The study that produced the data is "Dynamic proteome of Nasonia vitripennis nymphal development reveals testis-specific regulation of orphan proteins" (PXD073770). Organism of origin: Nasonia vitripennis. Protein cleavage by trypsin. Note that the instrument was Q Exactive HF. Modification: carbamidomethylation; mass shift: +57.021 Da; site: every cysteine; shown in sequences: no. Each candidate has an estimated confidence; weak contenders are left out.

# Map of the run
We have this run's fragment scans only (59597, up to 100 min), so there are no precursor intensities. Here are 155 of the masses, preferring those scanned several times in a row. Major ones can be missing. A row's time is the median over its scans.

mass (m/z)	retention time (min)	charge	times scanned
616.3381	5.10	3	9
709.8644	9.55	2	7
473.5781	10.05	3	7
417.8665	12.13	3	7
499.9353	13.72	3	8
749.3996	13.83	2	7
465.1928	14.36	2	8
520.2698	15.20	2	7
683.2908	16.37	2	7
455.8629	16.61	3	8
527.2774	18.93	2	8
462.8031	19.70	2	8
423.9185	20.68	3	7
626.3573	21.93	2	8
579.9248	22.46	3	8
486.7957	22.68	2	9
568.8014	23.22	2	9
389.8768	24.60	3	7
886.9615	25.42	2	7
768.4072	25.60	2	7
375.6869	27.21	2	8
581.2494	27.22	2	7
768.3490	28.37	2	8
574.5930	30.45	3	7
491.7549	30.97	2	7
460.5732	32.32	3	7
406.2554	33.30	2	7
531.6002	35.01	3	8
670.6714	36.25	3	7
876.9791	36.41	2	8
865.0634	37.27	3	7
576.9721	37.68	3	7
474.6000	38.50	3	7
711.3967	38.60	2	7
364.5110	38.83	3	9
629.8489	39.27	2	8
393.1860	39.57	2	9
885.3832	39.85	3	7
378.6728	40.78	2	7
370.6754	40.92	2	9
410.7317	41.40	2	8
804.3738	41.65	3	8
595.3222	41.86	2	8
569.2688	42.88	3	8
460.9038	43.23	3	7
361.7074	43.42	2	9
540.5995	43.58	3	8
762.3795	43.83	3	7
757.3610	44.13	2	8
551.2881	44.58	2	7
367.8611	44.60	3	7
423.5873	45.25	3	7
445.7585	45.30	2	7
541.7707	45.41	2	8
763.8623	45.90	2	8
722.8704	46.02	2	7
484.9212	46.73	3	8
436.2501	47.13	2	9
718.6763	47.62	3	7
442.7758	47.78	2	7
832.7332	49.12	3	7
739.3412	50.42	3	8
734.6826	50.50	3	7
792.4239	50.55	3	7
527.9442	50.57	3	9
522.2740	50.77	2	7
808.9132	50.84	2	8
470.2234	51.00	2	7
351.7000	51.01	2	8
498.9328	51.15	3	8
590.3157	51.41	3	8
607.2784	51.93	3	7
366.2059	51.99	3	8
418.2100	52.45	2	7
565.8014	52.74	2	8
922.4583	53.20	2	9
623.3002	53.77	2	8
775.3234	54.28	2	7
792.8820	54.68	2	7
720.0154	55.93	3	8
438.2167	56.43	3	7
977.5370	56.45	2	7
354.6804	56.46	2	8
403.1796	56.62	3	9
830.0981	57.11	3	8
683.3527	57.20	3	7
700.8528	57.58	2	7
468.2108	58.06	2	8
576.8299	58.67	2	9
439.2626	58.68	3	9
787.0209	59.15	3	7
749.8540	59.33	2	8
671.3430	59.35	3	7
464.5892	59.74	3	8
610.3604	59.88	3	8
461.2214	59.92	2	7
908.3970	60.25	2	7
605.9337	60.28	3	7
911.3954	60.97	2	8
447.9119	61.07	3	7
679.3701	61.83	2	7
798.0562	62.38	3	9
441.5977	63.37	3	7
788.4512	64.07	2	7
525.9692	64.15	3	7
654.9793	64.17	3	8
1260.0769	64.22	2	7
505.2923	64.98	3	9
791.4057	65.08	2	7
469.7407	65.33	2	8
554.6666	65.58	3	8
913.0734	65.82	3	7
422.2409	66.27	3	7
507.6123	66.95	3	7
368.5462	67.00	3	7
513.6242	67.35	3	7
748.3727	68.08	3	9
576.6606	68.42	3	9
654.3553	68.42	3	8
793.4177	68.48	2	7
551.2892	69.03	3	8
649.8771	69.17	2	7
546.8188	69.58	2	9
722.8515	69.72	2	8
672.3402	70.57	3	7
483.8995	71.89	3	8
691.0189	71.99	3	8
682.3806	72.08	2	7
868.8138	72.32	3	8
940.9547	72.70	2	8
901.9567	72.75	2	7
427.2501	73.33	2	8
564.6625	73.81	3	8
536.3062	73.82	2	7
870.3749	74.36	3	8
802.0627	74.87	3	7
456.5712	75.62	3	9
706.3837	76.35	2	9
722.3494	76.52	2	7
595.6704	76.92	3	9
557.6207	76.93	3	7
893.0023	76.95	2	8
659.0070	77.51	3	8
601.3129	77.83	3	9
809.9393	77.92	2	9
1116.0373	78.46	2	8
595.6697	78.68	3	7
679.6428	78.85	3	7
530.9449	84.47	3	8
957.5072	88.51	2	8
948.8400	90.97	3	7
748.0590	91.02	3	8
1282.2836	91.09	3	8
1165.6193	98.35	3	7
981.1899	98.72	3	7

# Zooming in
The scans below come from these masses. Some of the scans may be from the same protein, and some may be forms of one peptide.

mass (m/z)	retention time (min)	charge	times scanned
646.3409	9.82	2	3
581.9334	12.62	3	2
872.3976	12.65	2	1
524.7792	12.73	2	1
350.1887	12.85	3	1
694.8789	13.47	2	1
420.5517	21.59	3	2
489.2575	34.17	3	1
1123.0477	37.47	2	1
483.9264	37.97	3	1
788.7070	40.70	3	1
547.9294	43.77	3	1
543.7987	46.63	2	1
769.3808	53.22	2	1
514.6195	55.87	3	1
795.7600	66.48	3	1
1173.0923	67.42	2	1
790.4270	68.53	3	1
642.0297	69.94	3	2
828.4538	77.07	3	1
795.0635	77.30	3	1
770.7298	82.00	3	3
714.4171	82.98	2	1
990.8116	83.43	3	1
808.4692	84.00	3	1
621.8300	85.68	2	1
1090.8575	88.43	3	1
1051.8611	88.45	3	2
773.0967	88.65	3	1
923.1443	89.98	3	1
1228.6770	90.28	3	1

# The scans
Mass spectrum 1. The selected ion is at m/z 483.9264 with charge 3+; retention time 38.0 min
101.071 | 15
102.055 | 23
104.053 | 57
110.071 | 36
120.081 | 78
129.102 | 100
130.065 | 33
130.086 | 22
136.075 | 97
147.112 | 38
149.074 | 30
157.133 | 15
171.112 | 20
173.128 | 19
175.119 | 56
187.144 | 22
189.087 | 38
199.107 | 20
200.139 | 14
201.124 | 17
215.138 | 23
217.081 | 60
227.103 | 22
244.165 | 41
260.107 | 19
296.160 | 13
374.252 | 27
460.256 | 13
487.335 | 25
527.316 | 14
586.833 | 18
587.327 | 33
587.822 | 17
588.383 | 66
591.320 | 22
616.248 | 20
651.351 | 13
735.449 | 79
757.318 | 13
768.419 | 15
Top candidate: MQQNNVFTIAKR
Match probability: 0.99
Protein: AP complex subunit beta (A0A7M7IQT8)
Assignments: 175.119 [y1], 374.252 [y3], 487.335 [y4], 588.383 [y5], 735.449 [y6], 260.107 [b2], 616.248 [b5], 586.833 [y10-H2O²⁺], 587.327 [y10-NH3²⁺], 651.351 [y11-NH3²⁺], 101.071 [imm Q], 104.053 [imm M], 120.081 [imm F]

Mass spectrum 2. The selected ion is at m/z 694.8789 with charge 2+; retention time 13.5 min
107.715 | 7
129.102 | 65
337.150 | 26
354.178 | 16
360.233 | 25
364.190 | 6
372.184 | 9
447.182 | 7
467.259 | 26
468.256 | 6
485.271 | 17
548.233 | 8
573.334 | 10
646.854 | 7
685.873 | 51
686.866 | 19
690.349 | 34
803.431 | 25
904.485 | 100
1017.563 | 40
Top candidate: ENKITITNDKGR
Match probability: 0.99
Protein: Heat shock 70 kDa protein cognate 4 (100114493, A0A7M6UWG2)
Assignments: 360.233 [y3], 690.349 [y6], 803.431 [y7], 904.485 [y8], 1017.563 [y9], 573.334 [y10²⁺], 372.184 [b3], 485.271 [b4], 354.178 [b3-H2O], 467.259 [b4-H2O], 685.873 [p-H2O²⁺]

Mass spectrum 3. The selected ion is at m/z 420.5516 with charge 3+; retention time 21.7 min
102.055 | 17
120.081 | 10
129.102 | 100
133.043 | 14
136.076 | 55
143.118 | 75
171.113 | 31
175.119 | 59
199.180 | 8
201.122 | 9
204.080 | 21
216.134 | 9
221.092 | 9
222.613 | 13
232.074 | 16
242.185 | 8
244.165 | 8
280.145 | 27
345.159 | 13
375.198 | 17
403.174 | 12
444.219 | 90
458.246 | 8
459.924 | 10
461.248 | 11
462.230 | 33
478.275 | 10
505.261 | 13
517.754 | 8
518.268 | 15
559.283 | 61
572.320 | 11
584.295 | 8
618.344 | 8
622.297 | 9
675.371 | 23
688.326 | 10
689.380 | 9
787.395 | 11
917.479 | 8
Top candidate: CAIKVEPSAER
Match probability: 0.99
Protein: AP complex subunit beta (A0A7M7IQT8)
Assignments: 175.119 [y1], 375.198 [y3], 462.230 [y4], 559.283 [y5], 280.145 [y5²⁺], 688.326 [y6], 787.395 [y7], 458.246 [y8²⁺], 232.074 [b2], 345.159 [b3], 572.320 [b5], 444.219 [y4-H2O], 222.613 [y4-H2O²⁺], 133.043 [a1], 204.080 [a2], 242.185 [internal-IK], 102.055 [imm E]

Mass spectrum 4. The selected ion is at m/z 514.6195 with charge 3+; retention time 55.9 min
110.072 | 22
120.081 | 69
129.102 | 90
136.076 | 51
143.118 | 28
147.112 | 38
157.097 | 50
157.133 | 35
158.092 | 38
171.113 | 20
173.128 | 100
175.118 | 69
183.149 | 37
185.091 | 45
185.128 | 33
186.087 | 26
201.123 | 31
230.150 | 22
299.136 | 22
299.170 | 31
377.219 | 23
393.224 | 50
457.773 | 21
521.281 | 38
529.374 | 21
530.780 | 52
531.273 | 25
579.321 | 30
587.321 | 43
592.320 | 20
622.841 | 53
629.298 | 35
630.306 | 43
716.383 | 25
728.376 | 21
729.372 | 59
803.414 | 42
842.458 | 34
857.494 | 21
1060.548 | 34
Top candidate: SPIALGSLSHQIYR
Match probability: 0.99
Protein: 3-hydroxyisobutyrate dehydrogenase (A0A7M7QHM4)
Assignments: 175.118 [y1], 579.321 [y4], 716.383 [y5], 803.414 [y6], 1060.548 [y9], 530.780 [y9²⁺], 587.321 [y10²⁺], 622.841 [y11²⁺], 185.091 [b2], 158.092 [y1-NH3], 157.097 [a2], 110.072 [imm H], 136.076 [imm Y]

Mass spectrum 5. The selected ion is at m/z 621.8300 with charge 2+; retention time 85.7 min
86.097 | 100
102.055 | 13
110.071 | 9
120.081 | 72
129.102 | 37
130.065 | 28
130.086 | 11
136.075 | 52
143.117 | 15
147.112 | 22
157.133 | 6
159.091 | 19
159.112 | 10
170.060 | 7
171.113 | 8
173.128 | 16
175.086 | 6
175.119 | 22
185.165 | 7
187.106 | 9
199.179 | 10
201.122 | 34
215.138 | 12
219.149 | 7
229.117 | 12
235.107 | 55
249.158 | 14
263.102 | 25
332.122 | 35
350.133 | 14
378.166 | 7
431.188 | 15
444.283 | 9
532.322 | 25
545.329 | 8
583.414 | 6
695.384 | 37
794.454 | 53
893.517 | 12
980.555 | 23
Top candidate: DFSVVYPFIR
Match probability: 0.99
Protein: 3-hydroxyisobutyrate dehydrogenase (A0A7M7QHM4)
Assignments: 175.119 [y1], 532.322 [y4], 695.384 [y5], 794.454 [y6], 893.517 [y7], 980.555 [y8], 263.102 [b2], 350.133 [b3], 332.122 [b3-H2O], 431.188 [b4-H2O], 235.107 [a2], 159.112 [internal-SV-CO], 187.106 [internal-SV], 86.097 [imm L/I], 120.081 [imm F], 136.075 [imm Y]

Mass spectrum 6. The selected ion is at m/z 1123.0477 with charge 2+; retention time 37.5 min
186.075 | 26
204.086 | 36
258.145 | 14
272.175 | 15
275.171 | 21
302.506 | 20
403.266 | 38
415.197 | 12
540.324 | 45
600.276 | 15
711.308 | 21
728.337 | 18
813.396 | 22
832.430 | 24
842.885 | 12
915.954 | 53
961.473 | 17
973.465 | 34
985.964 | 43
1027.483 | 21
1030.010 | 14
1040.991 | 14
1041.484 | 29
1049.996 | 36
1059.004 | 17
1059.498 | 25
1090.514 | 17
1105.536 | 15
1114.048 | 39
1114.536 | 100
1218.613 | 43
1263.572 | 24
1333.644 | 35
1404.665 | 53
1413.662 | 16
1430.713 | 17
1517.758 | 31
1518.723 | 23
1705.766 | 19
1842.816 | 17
Top candidate: WLDANQLADKEEYEHKQK
Match probability: 0.99
Protein: Heat shock 70 kDa protein cognate 4 (100114493, A0A7M6UWG2)
Assignments: 275.171 [y2], 403.266 [y3], 540.324 [y4], 832.430 [y6], 961.473 [y7], 1090.514 [y8], 1218.613 [y9], 1333.644 [y10], 1404.665 [y11], 1517.758 [y12], 915.954 [y15²⁺], 973.465 [y16²⁺], 1030.010 [y17²⁺], 415.197 [b3], 600.276 [b5], 728.337 [b6], 1027.483 [b9], 1413.662 [b12], 1705.766 [b14], 1842.816 [b15], 985.964 [b16²⁺], 1049.996 [b17²⁺], 258.145 [y2-NH3], 711.308 [b6-NH3], 1040.991 [b17-H2O²⁺], 1041.484 [b17-NH3²⁺], 272.175 [a2], 1114.048 [p-H2O²⁺], 1114.536 [p-NH3²⁺]

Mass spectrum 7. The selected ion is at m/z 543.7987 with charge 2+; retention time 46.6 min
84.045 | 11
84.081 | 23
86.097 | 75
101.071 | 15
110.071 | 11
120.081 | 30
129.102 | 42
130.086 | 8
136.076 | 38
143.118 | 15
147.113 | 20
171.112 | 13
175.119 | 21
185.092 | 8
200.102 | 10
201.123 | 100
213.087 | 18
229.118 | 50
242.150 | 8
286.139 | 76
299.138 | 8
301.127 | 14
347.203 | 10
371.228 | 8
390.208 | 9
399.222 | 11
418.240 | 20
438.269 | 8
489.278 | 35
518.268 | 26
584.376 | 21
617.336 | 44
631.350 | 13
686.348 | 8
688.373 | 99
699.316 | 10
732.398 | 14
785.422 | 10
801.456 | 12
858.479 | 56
Top candidate: DLGLAQAAATR
Match probability: 0.99
Protein: 3-hydroxyisobutyrate dehydrogenase (A0A7M7QHM4)
Assignments: 175.119 [y1], 347.203 [y3], 418.240 [y4], 489.278 [y5], 617.336 [y6], 688.373 [y7], 801.456 [y8], 858.479 [y9], 229.118 [b2], 286.139 [b3], 399.222 [b4], 201.123 [a2], 371.228 [a4], 143.118 [internal-LG-CO], 171.112 [internal-LG], 200.102 [internal-AQ], 242.150 [internal-GLA], 84.045 [imm Q-NH3], 86.097 [imm L/I], 101.071 [imm Q]
Likely also present: KYEMFAQTLQQSR (3+, m/z 543.94): 390.208 [y3], 518.268 [y4], 631.350 [y5], 699.316 [b5], 732.398 [y6]

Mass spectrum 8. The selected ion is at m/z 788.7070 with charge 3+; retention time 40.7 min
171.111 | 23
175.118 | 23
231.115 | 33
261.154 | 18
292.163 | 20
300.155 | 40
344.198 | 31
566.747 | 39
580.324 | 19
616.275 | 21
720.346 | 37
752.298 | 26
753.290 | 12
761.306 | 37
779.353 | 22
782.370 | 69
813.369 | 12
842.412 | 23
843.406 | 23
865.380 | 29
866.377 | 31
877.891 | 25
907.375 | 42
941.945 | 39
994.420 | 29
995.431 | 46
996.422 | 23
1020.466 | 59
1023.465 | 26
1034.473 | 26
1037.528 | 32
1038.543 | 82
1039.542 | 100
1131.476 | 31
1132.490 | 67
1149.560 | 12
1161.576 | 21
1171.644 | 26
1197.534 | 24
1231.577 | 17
Top candidate: no confident match

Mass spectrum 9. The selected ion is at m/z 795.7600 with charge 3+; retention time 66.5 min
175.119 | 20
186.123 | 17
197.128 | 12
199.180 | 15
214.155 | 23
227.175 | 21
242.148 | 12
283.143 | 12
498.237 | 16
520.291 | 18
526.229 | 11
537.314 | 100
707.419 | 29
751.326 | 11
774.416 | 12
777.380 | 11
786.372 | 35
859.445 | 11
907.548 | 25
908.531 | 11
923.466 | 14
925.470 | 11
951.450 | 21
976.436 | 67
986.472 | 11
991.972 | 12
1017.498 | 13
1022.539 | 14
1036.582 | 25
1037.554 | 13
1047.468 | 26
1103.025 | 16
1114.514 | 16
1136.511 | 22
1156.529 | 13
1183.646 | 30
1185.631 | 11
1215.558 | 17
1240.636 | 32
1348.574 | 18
Top candidate: AM(ox)TKDNNLLGKFELSGIPPAPR
Match probability: 0.90
Protein: Heat shock 70 kDa protein cognate 4 (100114493, A0A7M6UWG2)
Assignments: 175.119 [y1], 537.314 [y5], 707.419 [y7], 1036.582 [y10], 1183.646 [y11], 1017.498 [b9], 520.291 [y5-NH3]

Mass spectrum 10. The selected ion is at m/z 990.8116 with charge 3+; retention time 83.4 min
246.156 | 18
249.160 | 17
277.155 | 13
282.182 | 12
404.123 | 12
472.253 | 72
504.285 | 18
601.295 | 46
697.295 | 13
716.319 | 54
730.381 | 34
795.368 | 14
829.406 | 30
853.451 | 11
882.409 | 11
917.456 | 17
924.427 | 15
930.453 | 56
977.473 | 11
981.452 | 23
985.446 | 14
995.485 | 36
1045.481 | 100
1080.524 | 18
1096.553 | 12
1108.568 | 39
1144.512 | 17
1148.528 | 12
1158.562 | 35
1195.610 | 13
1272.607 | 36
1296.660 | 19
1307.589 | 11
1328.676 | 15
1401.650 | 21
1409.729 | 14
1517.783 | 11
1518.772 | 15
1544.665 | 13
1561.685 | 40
Top candidate: YPNKYESIISTLCENLDTLDEPEAR
Match probability: 0.90
Protein: AP complex subunit beta (A0A7M7IQT8)
Assignments: 246.156 [y2], 472.253 [y4], 601.295 [y5], 716.319 [y6], 829.406 [y7], 930.453 [y8], 1045.481 [y9], 1158.562 [y10], 1272.607 [y11], 1401.650 [y12], 1561.685 [y13], 795.368 [b6], 882.409 [b7], 995.485 [b8], 1108.568 [b9], 1195.610 [b10], 1296.660 [b11], 1409.729 [b12], 1544.665 [y13-NH3], 977.473 [b8-H2O], 404.123 [internal-CEN]

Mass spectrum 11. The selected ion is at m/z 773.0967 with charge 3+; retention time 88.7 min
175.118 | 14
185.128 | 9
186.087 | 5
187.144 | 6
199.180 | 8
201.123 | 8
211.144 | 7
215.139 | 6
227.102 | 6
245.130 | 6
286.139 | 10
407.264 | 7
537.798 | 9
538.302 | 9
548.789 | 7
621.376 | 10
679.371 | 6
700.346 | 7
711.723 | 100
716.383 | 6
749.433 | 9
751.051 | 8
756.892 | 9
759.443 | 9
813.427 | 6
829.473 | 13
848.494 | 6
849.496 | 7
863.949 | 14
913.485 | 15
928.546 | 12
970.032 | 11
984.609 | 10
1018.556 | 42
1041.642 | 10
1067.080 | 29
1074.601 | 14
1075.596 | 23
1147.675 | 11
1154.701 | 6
Top candidate: LAPPLVTLLSSEPEVQYVALR plus a sodium ion in place of a proton (+21.982 Da), site not determined
Match probability: 0.90
Protein: AP complex subunit beta (A0A7M7IQT8)
Assignments: 175.118 [y1], 621.376 [y5], 749.433 [y6], 848.494 [y7], 1074.601 [y9], 537.798 [y9²⁺], 700.346 [y12²⁺], 756.892 [y13²⁺], 813.427 [y14²⁺], 863.949 [y15²⁺], 913.485 [y16²⁺], 970.032 [y17²⁺], 1018.556 [y18²⁺], 679.371 [y18³⁺], 1067.080 [y19²⁺], 711.723 [y19³⁺], 185.128 [b2], 187.144 [internal-TL-CO], 201.123 [internal-VT], 211.144 [internal-PL], 215.139 [internal-TL], 227.102 [internal-PE], 407.264 [internal-PPLV], 538.302 [y9²⁺ 13C], 849.496 [y7 13C]

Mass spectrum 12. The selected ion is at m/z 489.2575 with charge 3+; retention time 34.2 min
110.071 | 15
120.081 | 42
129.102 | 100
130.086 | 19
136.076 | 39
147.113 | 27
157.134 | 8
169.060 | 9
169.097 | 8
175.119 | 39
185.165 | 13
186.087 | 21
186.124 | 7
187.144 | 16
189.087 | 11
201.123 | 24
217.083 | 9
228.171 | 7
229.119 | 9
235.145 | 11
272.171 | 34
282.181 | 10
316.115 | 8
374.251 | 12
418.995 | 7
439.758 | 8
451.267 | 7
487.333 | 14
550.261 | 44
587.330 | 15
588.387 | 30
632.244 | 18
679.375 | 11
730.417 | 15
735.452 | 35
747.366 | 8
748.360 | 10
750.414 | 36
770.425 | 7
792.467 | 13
Relative to scan 1, this peptide measures about 15.99 Da heavier. Recurring here: that scan's y1, y3, y4, y5 and y6. Shifted by that mass: scan 1's b5 to 632.244.
Top candidate: M(ox)QQNNVFTIAKR
Match probability: 0.99
Protein: AP complex subunit beta (A0A7M7IQT8)
Assignments: 175.119 [y1], 374.251 [y3], 487.333 [y4], 588.387 [y5], 735.452 [y6], 632.244 [b5], 587.330 [y10-NH3²⁺], 120.081 [imm F]

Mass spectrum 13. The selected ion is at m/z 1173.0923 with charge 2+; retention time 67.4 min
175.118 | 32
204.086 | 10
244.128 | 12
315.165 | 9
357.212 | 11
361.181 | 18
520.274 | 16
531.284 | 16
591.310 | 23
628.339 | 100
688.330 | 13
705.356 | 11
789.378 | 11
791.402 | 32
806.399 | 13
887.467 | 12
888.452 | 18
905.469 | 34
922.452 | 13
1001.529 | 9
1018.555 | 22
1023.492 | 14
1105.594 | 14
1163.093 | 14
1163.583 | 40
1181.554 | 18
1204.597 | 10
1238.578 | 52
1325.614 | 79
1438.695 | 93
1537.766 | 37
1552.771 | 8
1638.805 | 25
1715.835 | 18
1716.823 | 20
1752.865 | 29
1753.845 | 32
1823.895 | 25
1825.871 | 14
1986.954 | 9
Top candidate: unassigned

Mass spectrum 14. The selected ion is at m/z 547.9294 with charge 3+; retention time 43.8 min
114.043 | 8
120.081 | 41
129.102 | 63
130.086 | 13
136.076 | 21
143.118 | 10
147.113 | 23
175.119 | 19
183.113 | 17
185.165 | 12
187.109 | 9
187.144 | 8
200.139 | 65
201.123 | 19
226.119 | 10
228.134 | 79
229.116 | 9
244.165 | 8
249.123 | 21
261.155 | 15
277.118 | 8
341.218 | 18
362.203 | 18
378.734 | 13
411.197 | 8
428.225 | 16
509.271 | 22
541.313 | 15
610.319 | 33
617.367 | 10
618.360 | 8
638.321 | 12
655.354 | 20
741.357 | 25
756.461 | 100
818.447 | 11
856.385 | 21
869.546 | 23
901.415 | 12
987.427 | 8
Top candidate: KNGQINMDMTFTNK
Match probability: 0.99
Protein: AP complex subunit beta (A0A7M7IQT8)
Assignments: 147.113 [y1], 261.155 [y2], 362.203 [y3], 509.271 [y4], 610.319 [y5], 741.357 [y6], 856.385 [y7], 987.427 [y8], 428.225 [b4], 541.313 [b5], 655.354 [b6], 901.415 [b8], 129.102 [y1-H2O], 130.086 [y1-NH3], 226.119 [b2-NH3], 411.197 [b4-NH3], 638.321 [b6-NH3], 120.081 [imm F]

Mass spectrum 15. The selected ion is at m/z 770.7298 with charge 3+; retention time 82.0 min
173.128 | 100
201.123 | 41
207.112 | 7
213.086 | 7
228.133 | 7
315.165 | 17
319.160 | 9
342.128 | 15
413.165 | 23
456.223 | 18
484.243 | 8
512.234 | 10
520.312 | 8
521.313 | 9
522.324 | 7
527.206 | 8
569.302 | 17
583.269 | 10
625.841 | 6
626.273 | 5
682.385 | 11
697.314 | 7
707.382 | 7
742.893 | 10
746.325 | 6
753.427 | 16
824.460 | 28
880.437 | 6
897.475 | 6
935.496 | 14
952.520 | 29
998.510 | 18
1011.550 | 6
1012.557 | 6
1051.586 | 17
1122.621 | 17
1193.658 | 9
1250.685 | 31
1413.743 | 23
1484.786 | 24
Top candidate: SINPDEAVAYGAAVQAAILHGDK
Match probability: 0.99
Protein: Heat shock 70 kDa protein cognate 4 (100114493, A0A7M6UWG2)
Assignments: 319.160 [y3], 456.223 [y4], 569.302 [y5], 682.385 [y6], 753.427 [y7], 824.460 [y8], 952.520 [y9], 1051.586 [y10], 1122.621 [y11], 1193.658 [y12], 1250.685 [y13], 625.841 [y13²⁺], 1413.743 [y14], 707.382 [y14²⁺], 1484.786 [y15], 742.893 [y15²⁺], 998.510 [y20²⁺], 201.123 [b2], 315.165 [b3], 935.496 [y9-NH3], 173.128 [a2], 213.086 [internal-PD], 228.133 [internal-IN], 342.128 [internal-PDE], 413.165 [internal-PDEA], 512.234 [internal-PDEAV], 583.269 [internal-PDEAVA]

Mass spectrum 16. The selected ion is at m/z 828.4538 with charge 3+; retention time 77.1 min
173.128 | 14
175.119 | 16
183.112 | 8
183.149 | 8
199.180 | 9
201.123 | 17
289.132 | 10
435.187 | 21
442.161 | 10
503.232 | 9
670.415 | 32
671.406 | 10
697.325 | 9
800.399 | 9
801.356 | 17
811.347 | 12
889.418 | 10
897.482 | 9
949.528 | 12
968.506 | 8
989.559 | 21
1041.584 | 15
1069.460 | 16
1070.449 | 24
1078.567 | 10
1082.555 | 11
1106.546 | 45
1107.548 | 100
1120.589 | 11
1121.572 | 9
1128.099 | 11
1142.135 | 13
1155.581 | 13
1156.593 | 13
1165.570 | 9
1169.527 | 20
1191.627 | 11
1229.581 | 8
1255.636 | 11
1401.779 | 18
Top candidate: VTSGGPSPTLGKPIAMGYVPLELAK
Match probability: 0.90
Protein: Aminomethyltransferase (A0A7M7G630)
Assignments: 670.415 [y6], 989.559 [y9], 1120.589 [y10], 1191.627 [y11], 1401.779 [y13], 949.528 [y18²⁺], 1041.584 [y20²⁺], 1142.135 [y23²⁺], 201.123 [b2], 897.482 [b10], 183.112 [b2-H2O], 173.128 [a2]

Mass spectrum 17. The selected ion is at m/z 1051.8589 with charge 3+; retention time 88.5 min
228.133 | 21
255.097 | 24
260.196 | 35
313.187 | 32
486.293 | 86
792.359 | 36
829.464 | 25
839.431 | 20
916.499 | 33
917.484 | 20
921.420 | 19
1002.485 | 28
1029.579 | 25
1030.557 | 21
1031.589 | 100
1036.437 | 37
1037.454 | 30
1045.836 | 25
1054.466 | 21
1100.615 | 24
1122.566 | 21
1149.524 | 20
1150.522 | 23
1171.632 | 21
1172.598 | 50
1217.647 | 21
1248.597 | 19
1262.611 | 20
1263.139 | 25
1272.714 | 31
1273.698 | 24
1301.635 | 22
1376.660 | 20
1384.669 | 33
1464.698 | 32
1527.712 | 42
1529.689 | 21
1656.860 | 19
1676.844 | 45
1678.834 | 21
Top candidate: RTLSSSTQASIEIDSLYEGIDFYTSITR
Match probability: 0.60
Protein: Heat shock 70 kDa protein cognate 4 (100114493, A0A7M6UWG2), if the peptide is right
Assignments: 1002.485 [y8], 1172.598 [y10], 1301.635 [y11], 1464.698 [y12], 1045.836 [p-H2O³⁺]

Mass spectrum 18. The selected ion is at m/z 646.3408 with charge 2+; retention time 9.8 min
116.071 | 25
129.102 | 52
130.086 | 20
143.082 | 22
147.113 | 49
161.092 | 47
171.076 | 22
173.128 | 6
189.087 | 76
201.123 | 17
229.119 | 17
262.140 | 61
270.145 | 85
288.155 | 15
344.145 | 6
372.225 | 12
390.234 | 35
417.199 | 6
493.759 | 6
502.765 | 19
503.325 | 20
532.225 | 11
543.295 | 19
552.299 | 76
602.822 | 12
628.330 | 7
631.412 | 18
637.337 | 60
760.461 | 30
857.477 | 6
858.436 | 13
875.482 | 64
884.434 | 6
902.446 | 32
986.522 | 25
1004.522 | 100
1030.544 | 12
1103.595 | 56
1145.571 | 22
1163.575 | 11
Top candidate: STVEDEKIKDK
Match probability: 0.50
Runners-up: STVEDEKLKDK (0.50)
I/L variants: identical fragment masses.
Protein: Heat shock 70 kDa protein cognate 4 (100114493, A0A7M6UWG2)
Assignments, taking the likeliest candidate: 147.113 [y1], 262.140 [y2], 390.234 [y3], 503.325 [y4], 631.412 [y5], 760.461 [y6], 875.482 [y7], 1004.522 [y8], 502.765 [y8²⁺], 1103.595 [y9], 552.299 [y9²⁺], 602.822 [y10²⁺], 189.087 [b2], 288.155 [b3], 417.199 [b4], 532.225 [b5], 902.446 [b8], 1030.544 [b9], 1145.571 [b10], 129.102 [y1-H2O], 130.086 [y1-NH3], 372.225 [y3-H2O], 857.477 [y7-H2O], 986.522 [y8-H2O], 493.759 [y8-H2O²⁺], 543.295 [y9-H2O²⁺], 171.076 [b2-H2O], 270.145 [b3-H2O], 884.434 [b8-H2O], 161.092 [a2], 637.337 [p-H2O²⁺], 173.128 [internal-TV-CO], 201.123 [internal-TV], 229.119 [internal-VE], 344.145 [internal-VED]

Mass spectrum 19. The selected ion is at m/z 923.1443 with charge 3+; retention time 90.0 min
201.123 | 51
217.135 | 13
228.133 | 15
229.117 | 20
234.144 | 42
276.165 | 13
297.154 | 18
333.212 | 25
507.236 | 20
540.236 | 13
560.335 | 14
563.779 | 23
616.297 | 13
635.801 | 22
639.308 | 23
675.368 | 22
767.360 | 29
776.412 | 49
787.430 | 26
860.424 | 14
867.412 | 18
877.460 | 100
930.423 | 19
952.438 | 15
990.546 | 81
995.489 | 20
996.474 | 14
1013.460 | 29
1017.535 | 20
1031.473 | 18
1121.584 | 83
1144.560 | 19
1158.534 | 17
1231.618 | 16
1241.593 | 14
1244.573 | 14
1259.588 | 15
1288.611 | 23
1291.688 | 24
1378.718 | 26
Top candidate: DIPAQNEVQYTLSGIM(ox)LTTDQVVSK as its M+1 isotope
Match probability: 0.85
Protein: AP complex subunit beta (A0A7M7IQT8)
Assignments: 234.144 [y2], 333.212 [y3], 560.335 [y5], 675.368 [y6], 776.412 [y7], 877.460 [y8], 990.546 [y9], 229.117 [b2], 639.308 [b6], 867.412 [b8], 995.489 [b9], 1158.534 [b10], 1259.588 [b11], 860.424 [y8-NH3], 201.123 [a2], 228.133 [internal-VQ], 297.154 [internal-PAQ], 540.236 [internal-PAQNE]

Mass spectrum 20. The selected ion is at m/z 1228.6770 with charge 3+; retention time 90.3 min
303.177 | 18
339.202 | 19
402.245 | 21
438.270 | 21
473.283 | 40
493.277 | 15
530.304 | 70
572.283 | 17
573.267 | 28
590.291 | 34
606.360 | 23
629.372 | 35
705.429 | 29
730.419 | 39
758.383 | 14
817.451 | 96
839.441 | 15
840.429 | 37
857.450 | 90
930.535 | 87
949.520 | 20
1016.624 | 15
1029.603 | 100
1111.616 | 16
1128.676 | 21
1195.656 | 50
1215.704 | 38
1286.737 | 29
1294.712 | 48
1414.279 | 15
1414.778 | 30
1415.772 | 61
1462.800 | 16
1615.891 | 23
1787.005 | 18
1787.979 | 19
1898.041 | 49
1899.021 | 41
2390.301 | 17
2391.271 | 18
Top candidate: NSFGLAPAVPLQVPAPLNPGQSIEASVVLSTVGAVQR
Match probability: 0.99
Protein: AP complex subunit beta (A0A7M7IQT8)
Assignments: 303.177 [y2], 402.245 [y3], 473.283 [y4], 530.304 [y5], 629.372 [y6], 730.419 [y7], 817.451 [y8], 930.535 [y9], 1029.603 [y10], 1128.676 [y11], 1215.704 [y12], 1286.737 [y13], 1415.772 [y14], 1615.891 [y16], 1898.041 [y19], 949.520 [y19²⁺], 1111.616 [y22²⁺], 2390.301 [y24], 1414.279 [y28²⁺], 590.291 [b6], 758.383 [b8], 857.450 [b9], 1294.712 [b13], 1462.800 [b15], 572.283 [b6-H2O], 573.267 [b6-NH3], 839.441 [b9-H2O], 840.429 [b9-NH3], 339.202 [internal-PLQ], 438.270 [internal-VPLQ], 493.277 [internal-PAPLN], 606.360 [internal-PAVPLQ], 1414.778 [y28²⁺ 13C]

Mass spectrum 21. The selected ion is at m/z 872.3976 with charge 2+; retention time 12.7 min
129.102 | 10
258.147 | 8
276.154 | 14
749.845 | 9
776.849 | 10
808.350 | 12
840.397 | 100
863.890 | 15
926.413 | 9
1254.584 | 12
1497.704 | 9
Top candidate: M(ox)VNEAEKYRSEDEK
Match probability: 0.90
Protein: Heat shock 70 kDa protein cognate 4 (100114493, A0A7M6UWG2)
Assignments: 276.154 [y2], 926.413 [y7], 1254.584 [y10], 1497.704 [y12], 129.102 [y1-H2O], 258.147 [y2-H2O], 840.397 [p-CH4SO²⁺], 863.890 [p-NH3²⁺]

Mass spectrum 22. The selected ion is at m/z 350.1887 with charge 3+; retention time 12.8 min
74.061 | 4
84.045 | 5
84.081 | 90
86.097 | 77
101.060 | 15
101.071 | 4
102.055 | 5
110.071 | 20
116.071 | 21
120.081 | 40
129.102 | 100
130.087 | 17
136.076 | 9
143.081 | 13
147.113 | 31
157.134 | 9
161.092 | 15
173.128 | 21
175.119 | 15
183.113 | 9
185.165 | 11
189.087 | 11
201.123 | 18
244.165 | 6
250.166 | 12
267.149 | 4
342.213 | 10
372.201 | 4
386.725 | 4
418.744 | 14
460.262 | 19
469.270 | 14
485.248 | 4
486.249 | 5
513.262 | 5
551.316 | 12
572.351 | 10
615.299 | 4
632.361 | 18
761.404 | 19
Top candidate: STVEDEKIK
Match probability: 0.50
Runners-up: STVEDEKLK (0.50)
I/L variants: identical fragment masses.
Protein: Heat shock 70 kDa protein cognate 4 (100114493, A0A7M6UWG2)
Assignments, taking the likeliest candidate: 147.113 [y1], 74.061 [y1²⁺], 632.361 [y5], 761.404 [y6], 189.087 [b2], 129.102 [y1-H2O], 130.087 [y1-NH3], 250.166 [y4-H2O²⁺], 372.201 [y6-H2O²⁺], 161.092 [a2], 84.045 [imm E-H2O], 84.081 [imm K-NH3], 86.097 [imm L/I], 102.055 [imm E]

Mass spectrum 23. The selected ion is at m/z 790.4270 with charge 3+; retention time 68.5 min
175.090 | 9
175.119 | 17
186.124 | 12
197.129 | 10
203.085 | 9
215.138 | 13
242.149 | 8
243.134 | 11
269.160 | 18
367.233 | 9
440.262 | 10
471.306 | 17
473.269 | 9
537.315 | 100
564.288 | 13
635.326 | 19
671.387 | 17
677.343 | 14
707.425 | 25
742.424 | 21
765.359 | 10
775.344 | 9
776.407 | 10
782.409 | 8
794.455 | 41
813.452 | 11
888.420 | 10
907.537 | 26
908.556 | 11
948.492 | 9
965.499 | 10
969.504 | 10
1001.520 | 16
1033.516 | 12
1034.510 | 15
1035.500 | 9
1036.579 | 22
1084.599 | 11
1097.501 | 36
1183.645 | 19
Against scan 9, this peptide measures about 16.00 Da lighter. The peaks in common include that scan's y1, y5, y7, y10 and y11. Moved by the same mass: that scan's b9 to 1001.520.
Top candidate: AMTKDNNLLGKFELSGIPPAPR
Match probability: 0.99
Protein: Heat shock 70 kDa protein cognate 4 (100114493, A0A7M6UWG2)
Assignments: 175.119 [y1], 440.262 [y4], 537.315 [y5], 269.160 [y5²⁺], 707.425 [y7], 794.455 [y8], 907.537 [y9], 1036.579 [y10], 1183.645 [y11], 203.085 [b2], 775.344 [b7], 888.420 [b8], 1001.520 [b9], 965.499 [b18²⁺], 175.090 [a2], 186.124 [internal-GK], 215.138 [internal-EL-CO], 243.134 [internal-EL]

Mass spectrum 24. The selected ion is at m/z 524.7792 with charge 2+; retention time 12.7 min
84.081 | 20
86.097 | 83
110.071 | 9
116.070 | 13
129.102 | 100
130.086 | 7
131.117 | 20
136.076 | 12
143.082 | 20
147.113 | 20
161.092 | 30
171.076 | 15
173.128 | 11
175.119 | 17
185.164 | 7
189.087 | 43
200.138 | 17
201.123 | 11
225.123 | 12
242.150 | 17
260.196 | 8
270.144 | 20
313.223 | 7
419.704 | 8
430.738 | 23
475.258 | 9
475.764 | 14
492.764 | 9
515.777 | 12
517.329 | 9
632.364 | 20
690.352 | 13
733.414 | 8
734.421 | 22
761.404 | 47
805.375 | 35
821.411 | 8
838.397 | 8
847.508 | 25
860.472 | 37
Top candidate: STVEDEKIK
Match probability: 0.50
Runners-up: STVEDEKLK (0.50)
I/L variants: identical fragment masses.
Protein: Heat shock 70 kDa protein cognate 4 (100114493, A0A7M6UWG2)
Assignments, taking the likeliest candidate: 147.113 [y1], 260.196 [y2], 517.329 [y4], 632.364 [y5], 761.404 [y6], 860.472 [y7], 430.738 [y7²⁺], 189.087 [b2], 129.102 [y1-H2O], 130.086 [y1-NH3], 171.076 [b2-H2O], 270.144 [b3-H2O], 161.092 [a2], 515.777 [p-H2O²⁺], 173.128 [internal-TV-CO], 201.123 [internal-TV], 84.081 [imm K-NH3], 86.097 [imm L/I]

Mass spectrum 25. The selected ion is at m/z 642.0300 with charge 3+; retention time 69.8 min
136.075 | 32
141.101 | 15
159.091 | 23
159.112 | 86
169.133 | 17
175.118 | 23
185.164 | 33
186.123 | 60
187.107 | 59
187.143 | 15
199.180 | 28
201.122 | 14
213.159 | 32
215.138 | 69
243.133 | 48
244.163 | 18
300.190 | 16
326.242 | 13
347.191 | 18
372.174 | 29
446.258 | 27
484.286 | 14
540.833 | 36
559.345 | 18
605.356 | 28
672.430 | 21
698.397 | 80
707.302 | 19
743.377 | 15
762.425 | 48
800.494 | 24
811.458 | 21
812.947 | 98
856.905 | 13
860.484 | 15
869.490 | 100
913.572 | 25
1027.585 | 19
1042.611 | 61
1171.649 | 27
Top candidate: SVLTQWELRPQQIVAR
Match probability: 0.99
Protein: Nucleoside phosphorylase domain-containing protein (A0A7M7GGS3)
Assignments: 175.118 [y1], 484.286 [y8²⁺], 540.833 [y9²⁺], 605.356 [y10²⁺], 698.397 [y11²⁺], 762.425 [y12²⁺], 812.947 [y13²⁺], 869.490 [y14²⁺], 187.107 [b2], 300.190 [b3], 860.484 [y14-H2O²⁺], 159.112 [a2], 185.164 [internal-VL-CO], 187.143 [internal-LT-CO], 213.159 [internal-VL], 215.138 [internal-LT], 243.133 [internal-EL], 159.091 [imm W]

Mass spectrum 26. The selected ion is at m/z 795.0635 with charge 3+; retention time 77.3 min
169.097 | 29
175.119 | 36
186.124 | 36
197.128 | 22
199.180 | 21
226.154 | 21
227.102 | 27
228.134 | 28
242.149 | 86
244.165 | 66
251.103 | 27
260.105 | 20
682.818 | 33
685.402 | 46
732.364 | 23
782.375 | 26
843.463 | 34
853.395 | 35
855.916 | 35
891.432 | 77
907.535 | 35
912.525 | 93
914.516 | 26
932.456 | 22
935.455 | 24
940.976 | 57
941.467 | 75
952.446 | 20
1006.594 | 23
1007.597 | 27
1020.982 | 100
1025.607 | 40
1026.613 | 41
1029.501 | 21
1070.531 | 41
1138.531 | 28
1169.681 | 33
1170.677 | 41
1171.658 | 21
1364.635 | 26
Top candidate: AGIVCVAFLNRFEGDQVCTPK as its M+2 isotope
Match probability: 0.90
Protein: Nucleoside phosphorylase domain-containing protein (A0A7M7GGS3)
Assignments: 244.165 [y2], 732.364 [y6], 782.375 [y13²⁺], 855.916 [y14²⁺], 891.432 [y15²⁺], 940.976 [y16²⁺], 1020.982 [y17²⁺], 242.149 [b3], 226.154 [y2-H2O], 932.456 [y16-NH3²⁺]

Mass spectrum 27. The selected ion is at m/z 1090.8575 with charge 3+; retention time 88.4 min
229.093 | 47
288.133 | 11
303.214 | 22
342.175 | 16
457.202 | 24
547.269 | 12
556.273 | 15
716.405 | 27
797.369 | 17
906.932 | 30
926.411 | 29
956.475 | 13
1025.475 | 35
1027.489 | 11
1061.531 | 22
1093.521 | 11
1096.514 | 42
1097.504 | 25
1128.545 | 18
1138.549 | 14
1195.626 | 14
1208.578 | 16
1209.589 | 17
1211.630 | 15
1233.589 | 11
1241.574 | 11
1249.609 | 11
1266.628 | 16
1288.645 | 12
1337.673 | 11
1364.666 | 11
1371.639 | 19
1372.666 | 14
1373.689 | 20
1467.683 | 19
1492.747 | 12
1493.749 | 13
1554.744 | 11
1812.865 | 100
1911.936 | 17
Top candidate: NNIDVFYFACIVPMNVYFTEDGQLDKR as its M+2 isotope
Match probability: 0.90
Protein: AP complex subunit beta (A0A7M7IQT8)
Assignments: 303.214 [y2], 716.405 [y6], 1061.531 [y9], 1208.578 [y10], 1371.639 [y11], 1812.865 [y15], 906.932 [y15²⁺], 1911.936 [y16], 956.475 [y16²⁺], 1128.545 [y19²⁺], 229.093 [b2], 342.175 [b3], 457.202 [b4], 556.273 [b5], 1209.589 [y10 13C]

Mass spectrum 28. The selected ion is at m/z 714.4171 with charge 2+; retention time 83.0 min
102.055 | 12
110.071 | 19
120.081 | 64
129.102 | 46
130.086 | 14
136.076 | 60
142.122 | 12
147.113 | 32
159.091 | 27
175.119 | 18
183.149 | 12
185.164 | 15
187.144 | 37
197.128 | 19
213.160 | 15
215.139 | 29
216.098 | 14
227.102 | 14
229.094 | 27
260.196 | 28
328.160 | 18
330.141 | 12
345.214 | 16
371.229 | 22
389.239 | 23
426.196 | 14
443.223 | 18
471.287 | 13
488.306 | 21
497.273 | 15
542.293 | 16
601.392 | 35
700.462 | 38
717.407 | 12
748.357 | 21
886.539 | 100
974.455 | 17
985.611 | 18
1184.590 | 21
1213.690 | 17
Top candidate: LTNNVWVLVELK
Match probability: 0.99
Protein: AP complex subunit beta (A0A7M7IQT8)
Assignments: 147.113 [y1], 260.196 [y2], 389.239 [y3], 488.306 [y4], 601.392 [y5], 700.462 [y6], 886.539 [y7], 985.611 [y8], 1213.690 [y10], 215.139 [b2], 443.223 [b4], 542.293 [b5], 129.102 [y1-H2O], 130.086 [y1-NH3], 371.229 [y3-H2O], 471.287 [y4-NH3], 197.128 [b2-H2O], 426.196 [b4-NH3], 187.144 [a2], 185.164 [internal-VL-CO], 213.160 [internal-VL], 216.098 [internal-TN], 229.094 [internal-NN], 328.160 [internal-NNV], 330.141 [internal-TNN], 102.055 [imm E], 159.091 [imm W]

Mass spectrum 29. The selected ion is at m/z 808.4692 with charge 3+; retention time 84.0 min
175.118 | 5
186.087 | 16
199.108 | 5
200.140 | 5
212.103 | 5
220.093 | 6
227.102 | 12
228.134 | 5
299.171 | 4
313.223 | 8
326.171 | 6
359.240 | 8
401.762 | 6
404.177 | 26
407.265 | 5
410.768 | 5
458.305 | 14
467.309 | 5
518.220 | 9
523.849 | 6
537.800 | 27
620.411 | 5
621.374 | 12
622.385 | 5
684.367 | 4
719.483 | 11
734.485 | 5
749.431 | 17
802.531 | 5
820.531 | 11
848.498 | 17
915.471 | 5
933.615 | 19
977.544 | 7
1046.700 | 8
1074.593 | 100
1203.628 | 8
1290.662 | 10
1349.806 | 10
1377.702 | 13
Compared with scan 11, this peptide measures about 106.12 Da heavier. The peaks in common include that scan's y1, y5, y6, y7, y9 and y9²⁺.
Top candidate: KLAPPLVTLLSSEPEVQYVALR
Match probability: 0.99
Protein: AP complex subunit beta (A0A7M7IQT8)
Assignments: 175.118 [y1], 359.240 [y3], 458.305 [y4], 621.374 [y5], 749.431 [y6], 848.498 [y7], 977.544 [y8], 1074.593 [y9], 537.800 [y9²⁺], 1203.628 [y10], 1290.662 [y11], 1377.702 [y12], 313.223 [b3], 620.411 [b6], 719.483 [b7], 820.531 [b8], 410.768 [b8²⁺], 933.615 [b9], 467.309 [b9²⁺], 1046.700 [b10], 523.849 [b10²⁺], 1349.806 [b13], 802.531 [b8-H2O], 401.762 [b8-H2O²⁺], 199.108 [internal-EP-CO], 200.140 [internal-VQ-CO], 227.102 [internal-EP], 228.134 [internal-VQ], 326.171 [internal-PEV], 407.265 [internal-PPLV]

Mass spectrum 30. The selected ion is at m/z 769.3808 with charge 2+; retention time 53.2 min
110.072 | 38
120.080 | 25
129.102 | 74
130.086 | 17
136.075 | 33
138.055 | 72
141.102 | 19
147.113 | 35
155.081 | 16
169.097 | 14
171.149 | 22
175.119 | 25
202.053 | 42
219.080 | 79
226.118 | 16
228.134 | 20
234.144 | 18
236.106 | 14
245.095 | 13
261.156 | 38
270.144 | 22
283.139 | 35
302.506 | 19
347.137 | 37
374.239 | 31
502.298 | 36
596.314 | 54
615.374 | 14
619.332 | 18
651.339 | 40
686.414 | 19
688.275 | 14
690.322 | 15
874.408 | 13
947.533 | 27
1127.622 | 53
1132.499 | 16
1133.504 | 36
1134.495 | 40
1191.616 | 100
Top candidate: AM(ox)QPM(ox)GGFAIQLNK
Match probability: 0.99
Protein: AP complex subunit beta (A0A7M7IQT8)
Assignments: 147.113 [y1], 261.156 [y2], 374.239 [y3], 502.298 [y4], 615.374 [y5], 686.414 [y6], 947.533 [y9], 1191.616 [y11], 596.314 [y11²⁺], 219.080 [b2], 347.137 [b3], 129.102 [y1-H2O], 130.086 [y1-NH3], 1127.622 [y11-CH4SO], 155.081 [b2-CH4SO], 283.139 [b3-CH4SO], 226.118 [internal-QP], 228.134 [internal-LN], 245.095 [internal-PM(ox)], 120.080 [imm F]

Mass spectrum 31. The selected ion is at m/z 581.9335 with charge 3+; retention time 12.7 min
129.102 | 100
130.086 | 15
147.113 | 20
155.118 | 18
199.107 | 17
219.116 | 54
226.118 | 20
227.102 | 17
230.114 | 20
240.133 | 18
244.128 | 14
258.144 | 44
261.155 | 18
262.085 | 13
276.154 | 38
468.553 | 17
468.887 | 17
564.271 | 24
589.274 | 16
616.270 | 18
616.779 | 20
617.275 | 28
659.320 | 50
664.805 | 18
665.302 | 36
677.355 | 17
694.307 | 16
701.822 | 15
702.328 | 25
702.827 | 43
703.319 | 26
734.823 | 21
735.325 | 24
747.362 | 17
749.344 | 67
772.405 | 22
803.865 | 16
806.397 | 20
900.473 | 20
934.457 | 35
Top candidate: M(ox)VNEAEKYRSEDEK
Match probability: 0.60
Protein: Heat shock 70 kDa protein cognate 4 (100114493, A0A7M6UWG2), if the peptide is right
Assignments: 147.113 [y1], 276.154 [y2], 749.344 [y12²⁺], 734.823 [b12²⁺], 129.102 [y1-H2O], 130.086 [y1-NH3], 258.144 [y2-H2O], 219.116 [a2], 735.325 [b12²⁺ 13C]

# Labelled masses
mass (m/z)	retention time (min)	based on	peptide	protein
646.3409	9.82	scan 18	STVEDEKIKDK (I or L uncertain)	Heat shock 70 kDa protein cognate 4 (A0A7M6UWG2)
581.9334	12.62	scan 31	M(ox)VNEAEKYRSEDEK (uncertain)	Heat shock 70 kDa protein cognate 4 (A0A7M6UWG2), if the peptide is right
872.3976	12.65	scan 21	M(ox)VNEAEKYRSEDEK	Heat shock 70 kDa protein cognate 4 (A0A7M6UWG2)
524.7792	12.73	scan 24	STVEDEKIK (I or L uncertain)	Heat shock 70 kDa protein cognate 4 (A0A7M6UWG2)
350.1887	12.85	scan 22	STVEDEKIK (I or L uncertain)	Heat shock 70 kDa protein cognate 4 (A0A7M6UWG2)
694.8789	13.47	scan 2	ENKITITNDKGR	Heat shock 70 kDa protein cognate 4 (A0A7M6UWG2)
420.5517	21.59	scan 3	CAIKVEPSAER	AP complex subunit beta (A0A7M7IQT8)
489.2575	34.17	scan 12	M(ox)QQNNVFTIAKR	AP complex subunit beta (A0A7M7IQT8)
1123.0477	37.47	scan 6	WLDANQLADKEEYEHKQK	Heat shock 70 kDa protein cognate 4 (A0A7M6UWG2)
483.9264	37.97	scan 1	MQQNNVFTIAKR	AP complex subunit beta (A0A7M7IQT8)
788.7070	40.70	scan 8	unlabelled	-
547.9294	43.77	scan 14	KNGQINMDMTFTNK	AP complex subunit beta (A0A7M7IQT8)
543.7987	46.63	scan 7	DLGLAQAAATR	3-hydroxyisobutyrate dehydrogenase (A0A7M7QHM4)
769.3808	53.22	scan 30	AM(ox)QPM(ox)GGFAIQLNK	AP complex subunit beta (A0A7M7IQT8)
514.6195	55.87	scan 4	SPIALGSLSHQIYR	3-hydroxyisobutyrate dehydrogenase (A0A7M7QHM4)
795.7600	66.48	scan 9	AM(ox)TKDNNLLGKFELSGIPPAPR	Heat shock 70 kDa protein cognate 4 (A0A7M6UWG2)
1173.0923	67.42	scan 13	unlabelled	-
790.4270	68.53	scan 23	AMTKDNNLLGKFELSGIPPAPR	Heat shock 70 kDa protein cognate 4 (A0A7M6UWG2)
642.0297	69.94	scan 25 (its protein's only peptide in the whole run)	SVLTQWELRPQQIVAR	Nucleoside phosphorylase domain-containing protein (A0A7M7GGS3) (rests on one peptide)
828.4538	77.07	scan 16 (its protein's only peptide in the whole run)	VTSGGPSPTLGKPIAMGYVPLELAK	Aminomethyltransferase (A0A7M7G630) (rests on one peptide)
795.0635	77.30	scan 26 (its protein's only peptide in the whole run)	AGIVCVAFLNRFEGDQVCTPK as its M+2 isotope	Nucleoside phosphorylase domain-containing protein (A0A7M7GGS3) (rests on one peptide)
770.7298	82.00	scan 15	SINPDEAVAYGAAVQAAILHGDK	Heat shock 70 kDa protein cognate 4 (A0A7M6UWG2)
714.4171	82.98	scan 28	LTNNVWVLVELK	AP complex subunit beta (A0A7M7IQT8)
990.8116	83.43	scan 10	YPNKYESIISTLCENLDTLDEPEAR	AP complex subunit beta (A0A7M7IQT8)
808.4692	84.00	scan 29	KLAPPLVTLLSSEPEVQYVALR	AP complex subunit beta (A0A7M7IQT8)
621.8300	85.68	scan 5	DFSVVYPFIR	3-hydroxyisobutyrate dehydrogenase (A0A7M7QHM4)
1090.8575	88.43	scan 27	NNIDVFYFACIVPMNVYFTEDGQLDKR as its M+2 isotope	AP complex subunit beta (A0A7M7IQT8)
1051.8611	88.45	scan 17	RTLSSSTQASIEIDSLYEGIDFYTSITR (uncertain)	Heat shock 70 kDa protein cognate 4 (A0A7M6UWG2), if the peptide is right
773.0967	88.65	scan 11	LAPPLVTLLSSEPEVQYVALR with a sodium ion in place of a proton (+21.982 Da) (unlocalised)	AP complex subunit beta (A0A7M7IQT8)
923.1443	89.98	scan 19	DIPAQNEVQYTLSGIM(ox)LTTDQVVSK as its M+1 isotope	AP complex subunit beta (A0A7M7IQT8)
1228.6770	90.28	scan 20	NSFGLAPAVPLQVPAPLNPGQSIEASVVLSTVGAVQR	AP complex subunit beta (A0A7M7IQT8)

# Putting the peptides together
- Scans 1, 3, 10, 11, 12, 14, 19, 20, 27, 28, 29 and 30: 11 peptides of AP complex subunit beta (A0A7M7IQT8). These scans cover residues 293-314, 390-400, 431-455, 725-789, 802-828, 836-872 and 886-897 of its 930 residues.
- Scans 2, 6, 9, 15, 18, 21, 22, 23 and 24: 7 peptides of Heat shock 70 kDa protein cognate 4 (100114493, A0A7M6UWG2). These scans cover residues 362-384, 448-469, 498-509, 518-531, 551-561 and 580-597 of its 655 residues. Scans 17 and 31 may belong here too.
- Scans 4, 5 and 7: 3 peptides of 3-hydroxyisobutyrate dehydrogenase (A0A7M7QHM4). These scans cover residues 270-280, 283-296 and 307-316 of its 322 residues.
- Scans 25 and 26: 2 peptides of Nucleoside phosphorylase domain-containing protein (A0A7M7GGS3). These scans cover residues 272-308 of its 314 residues.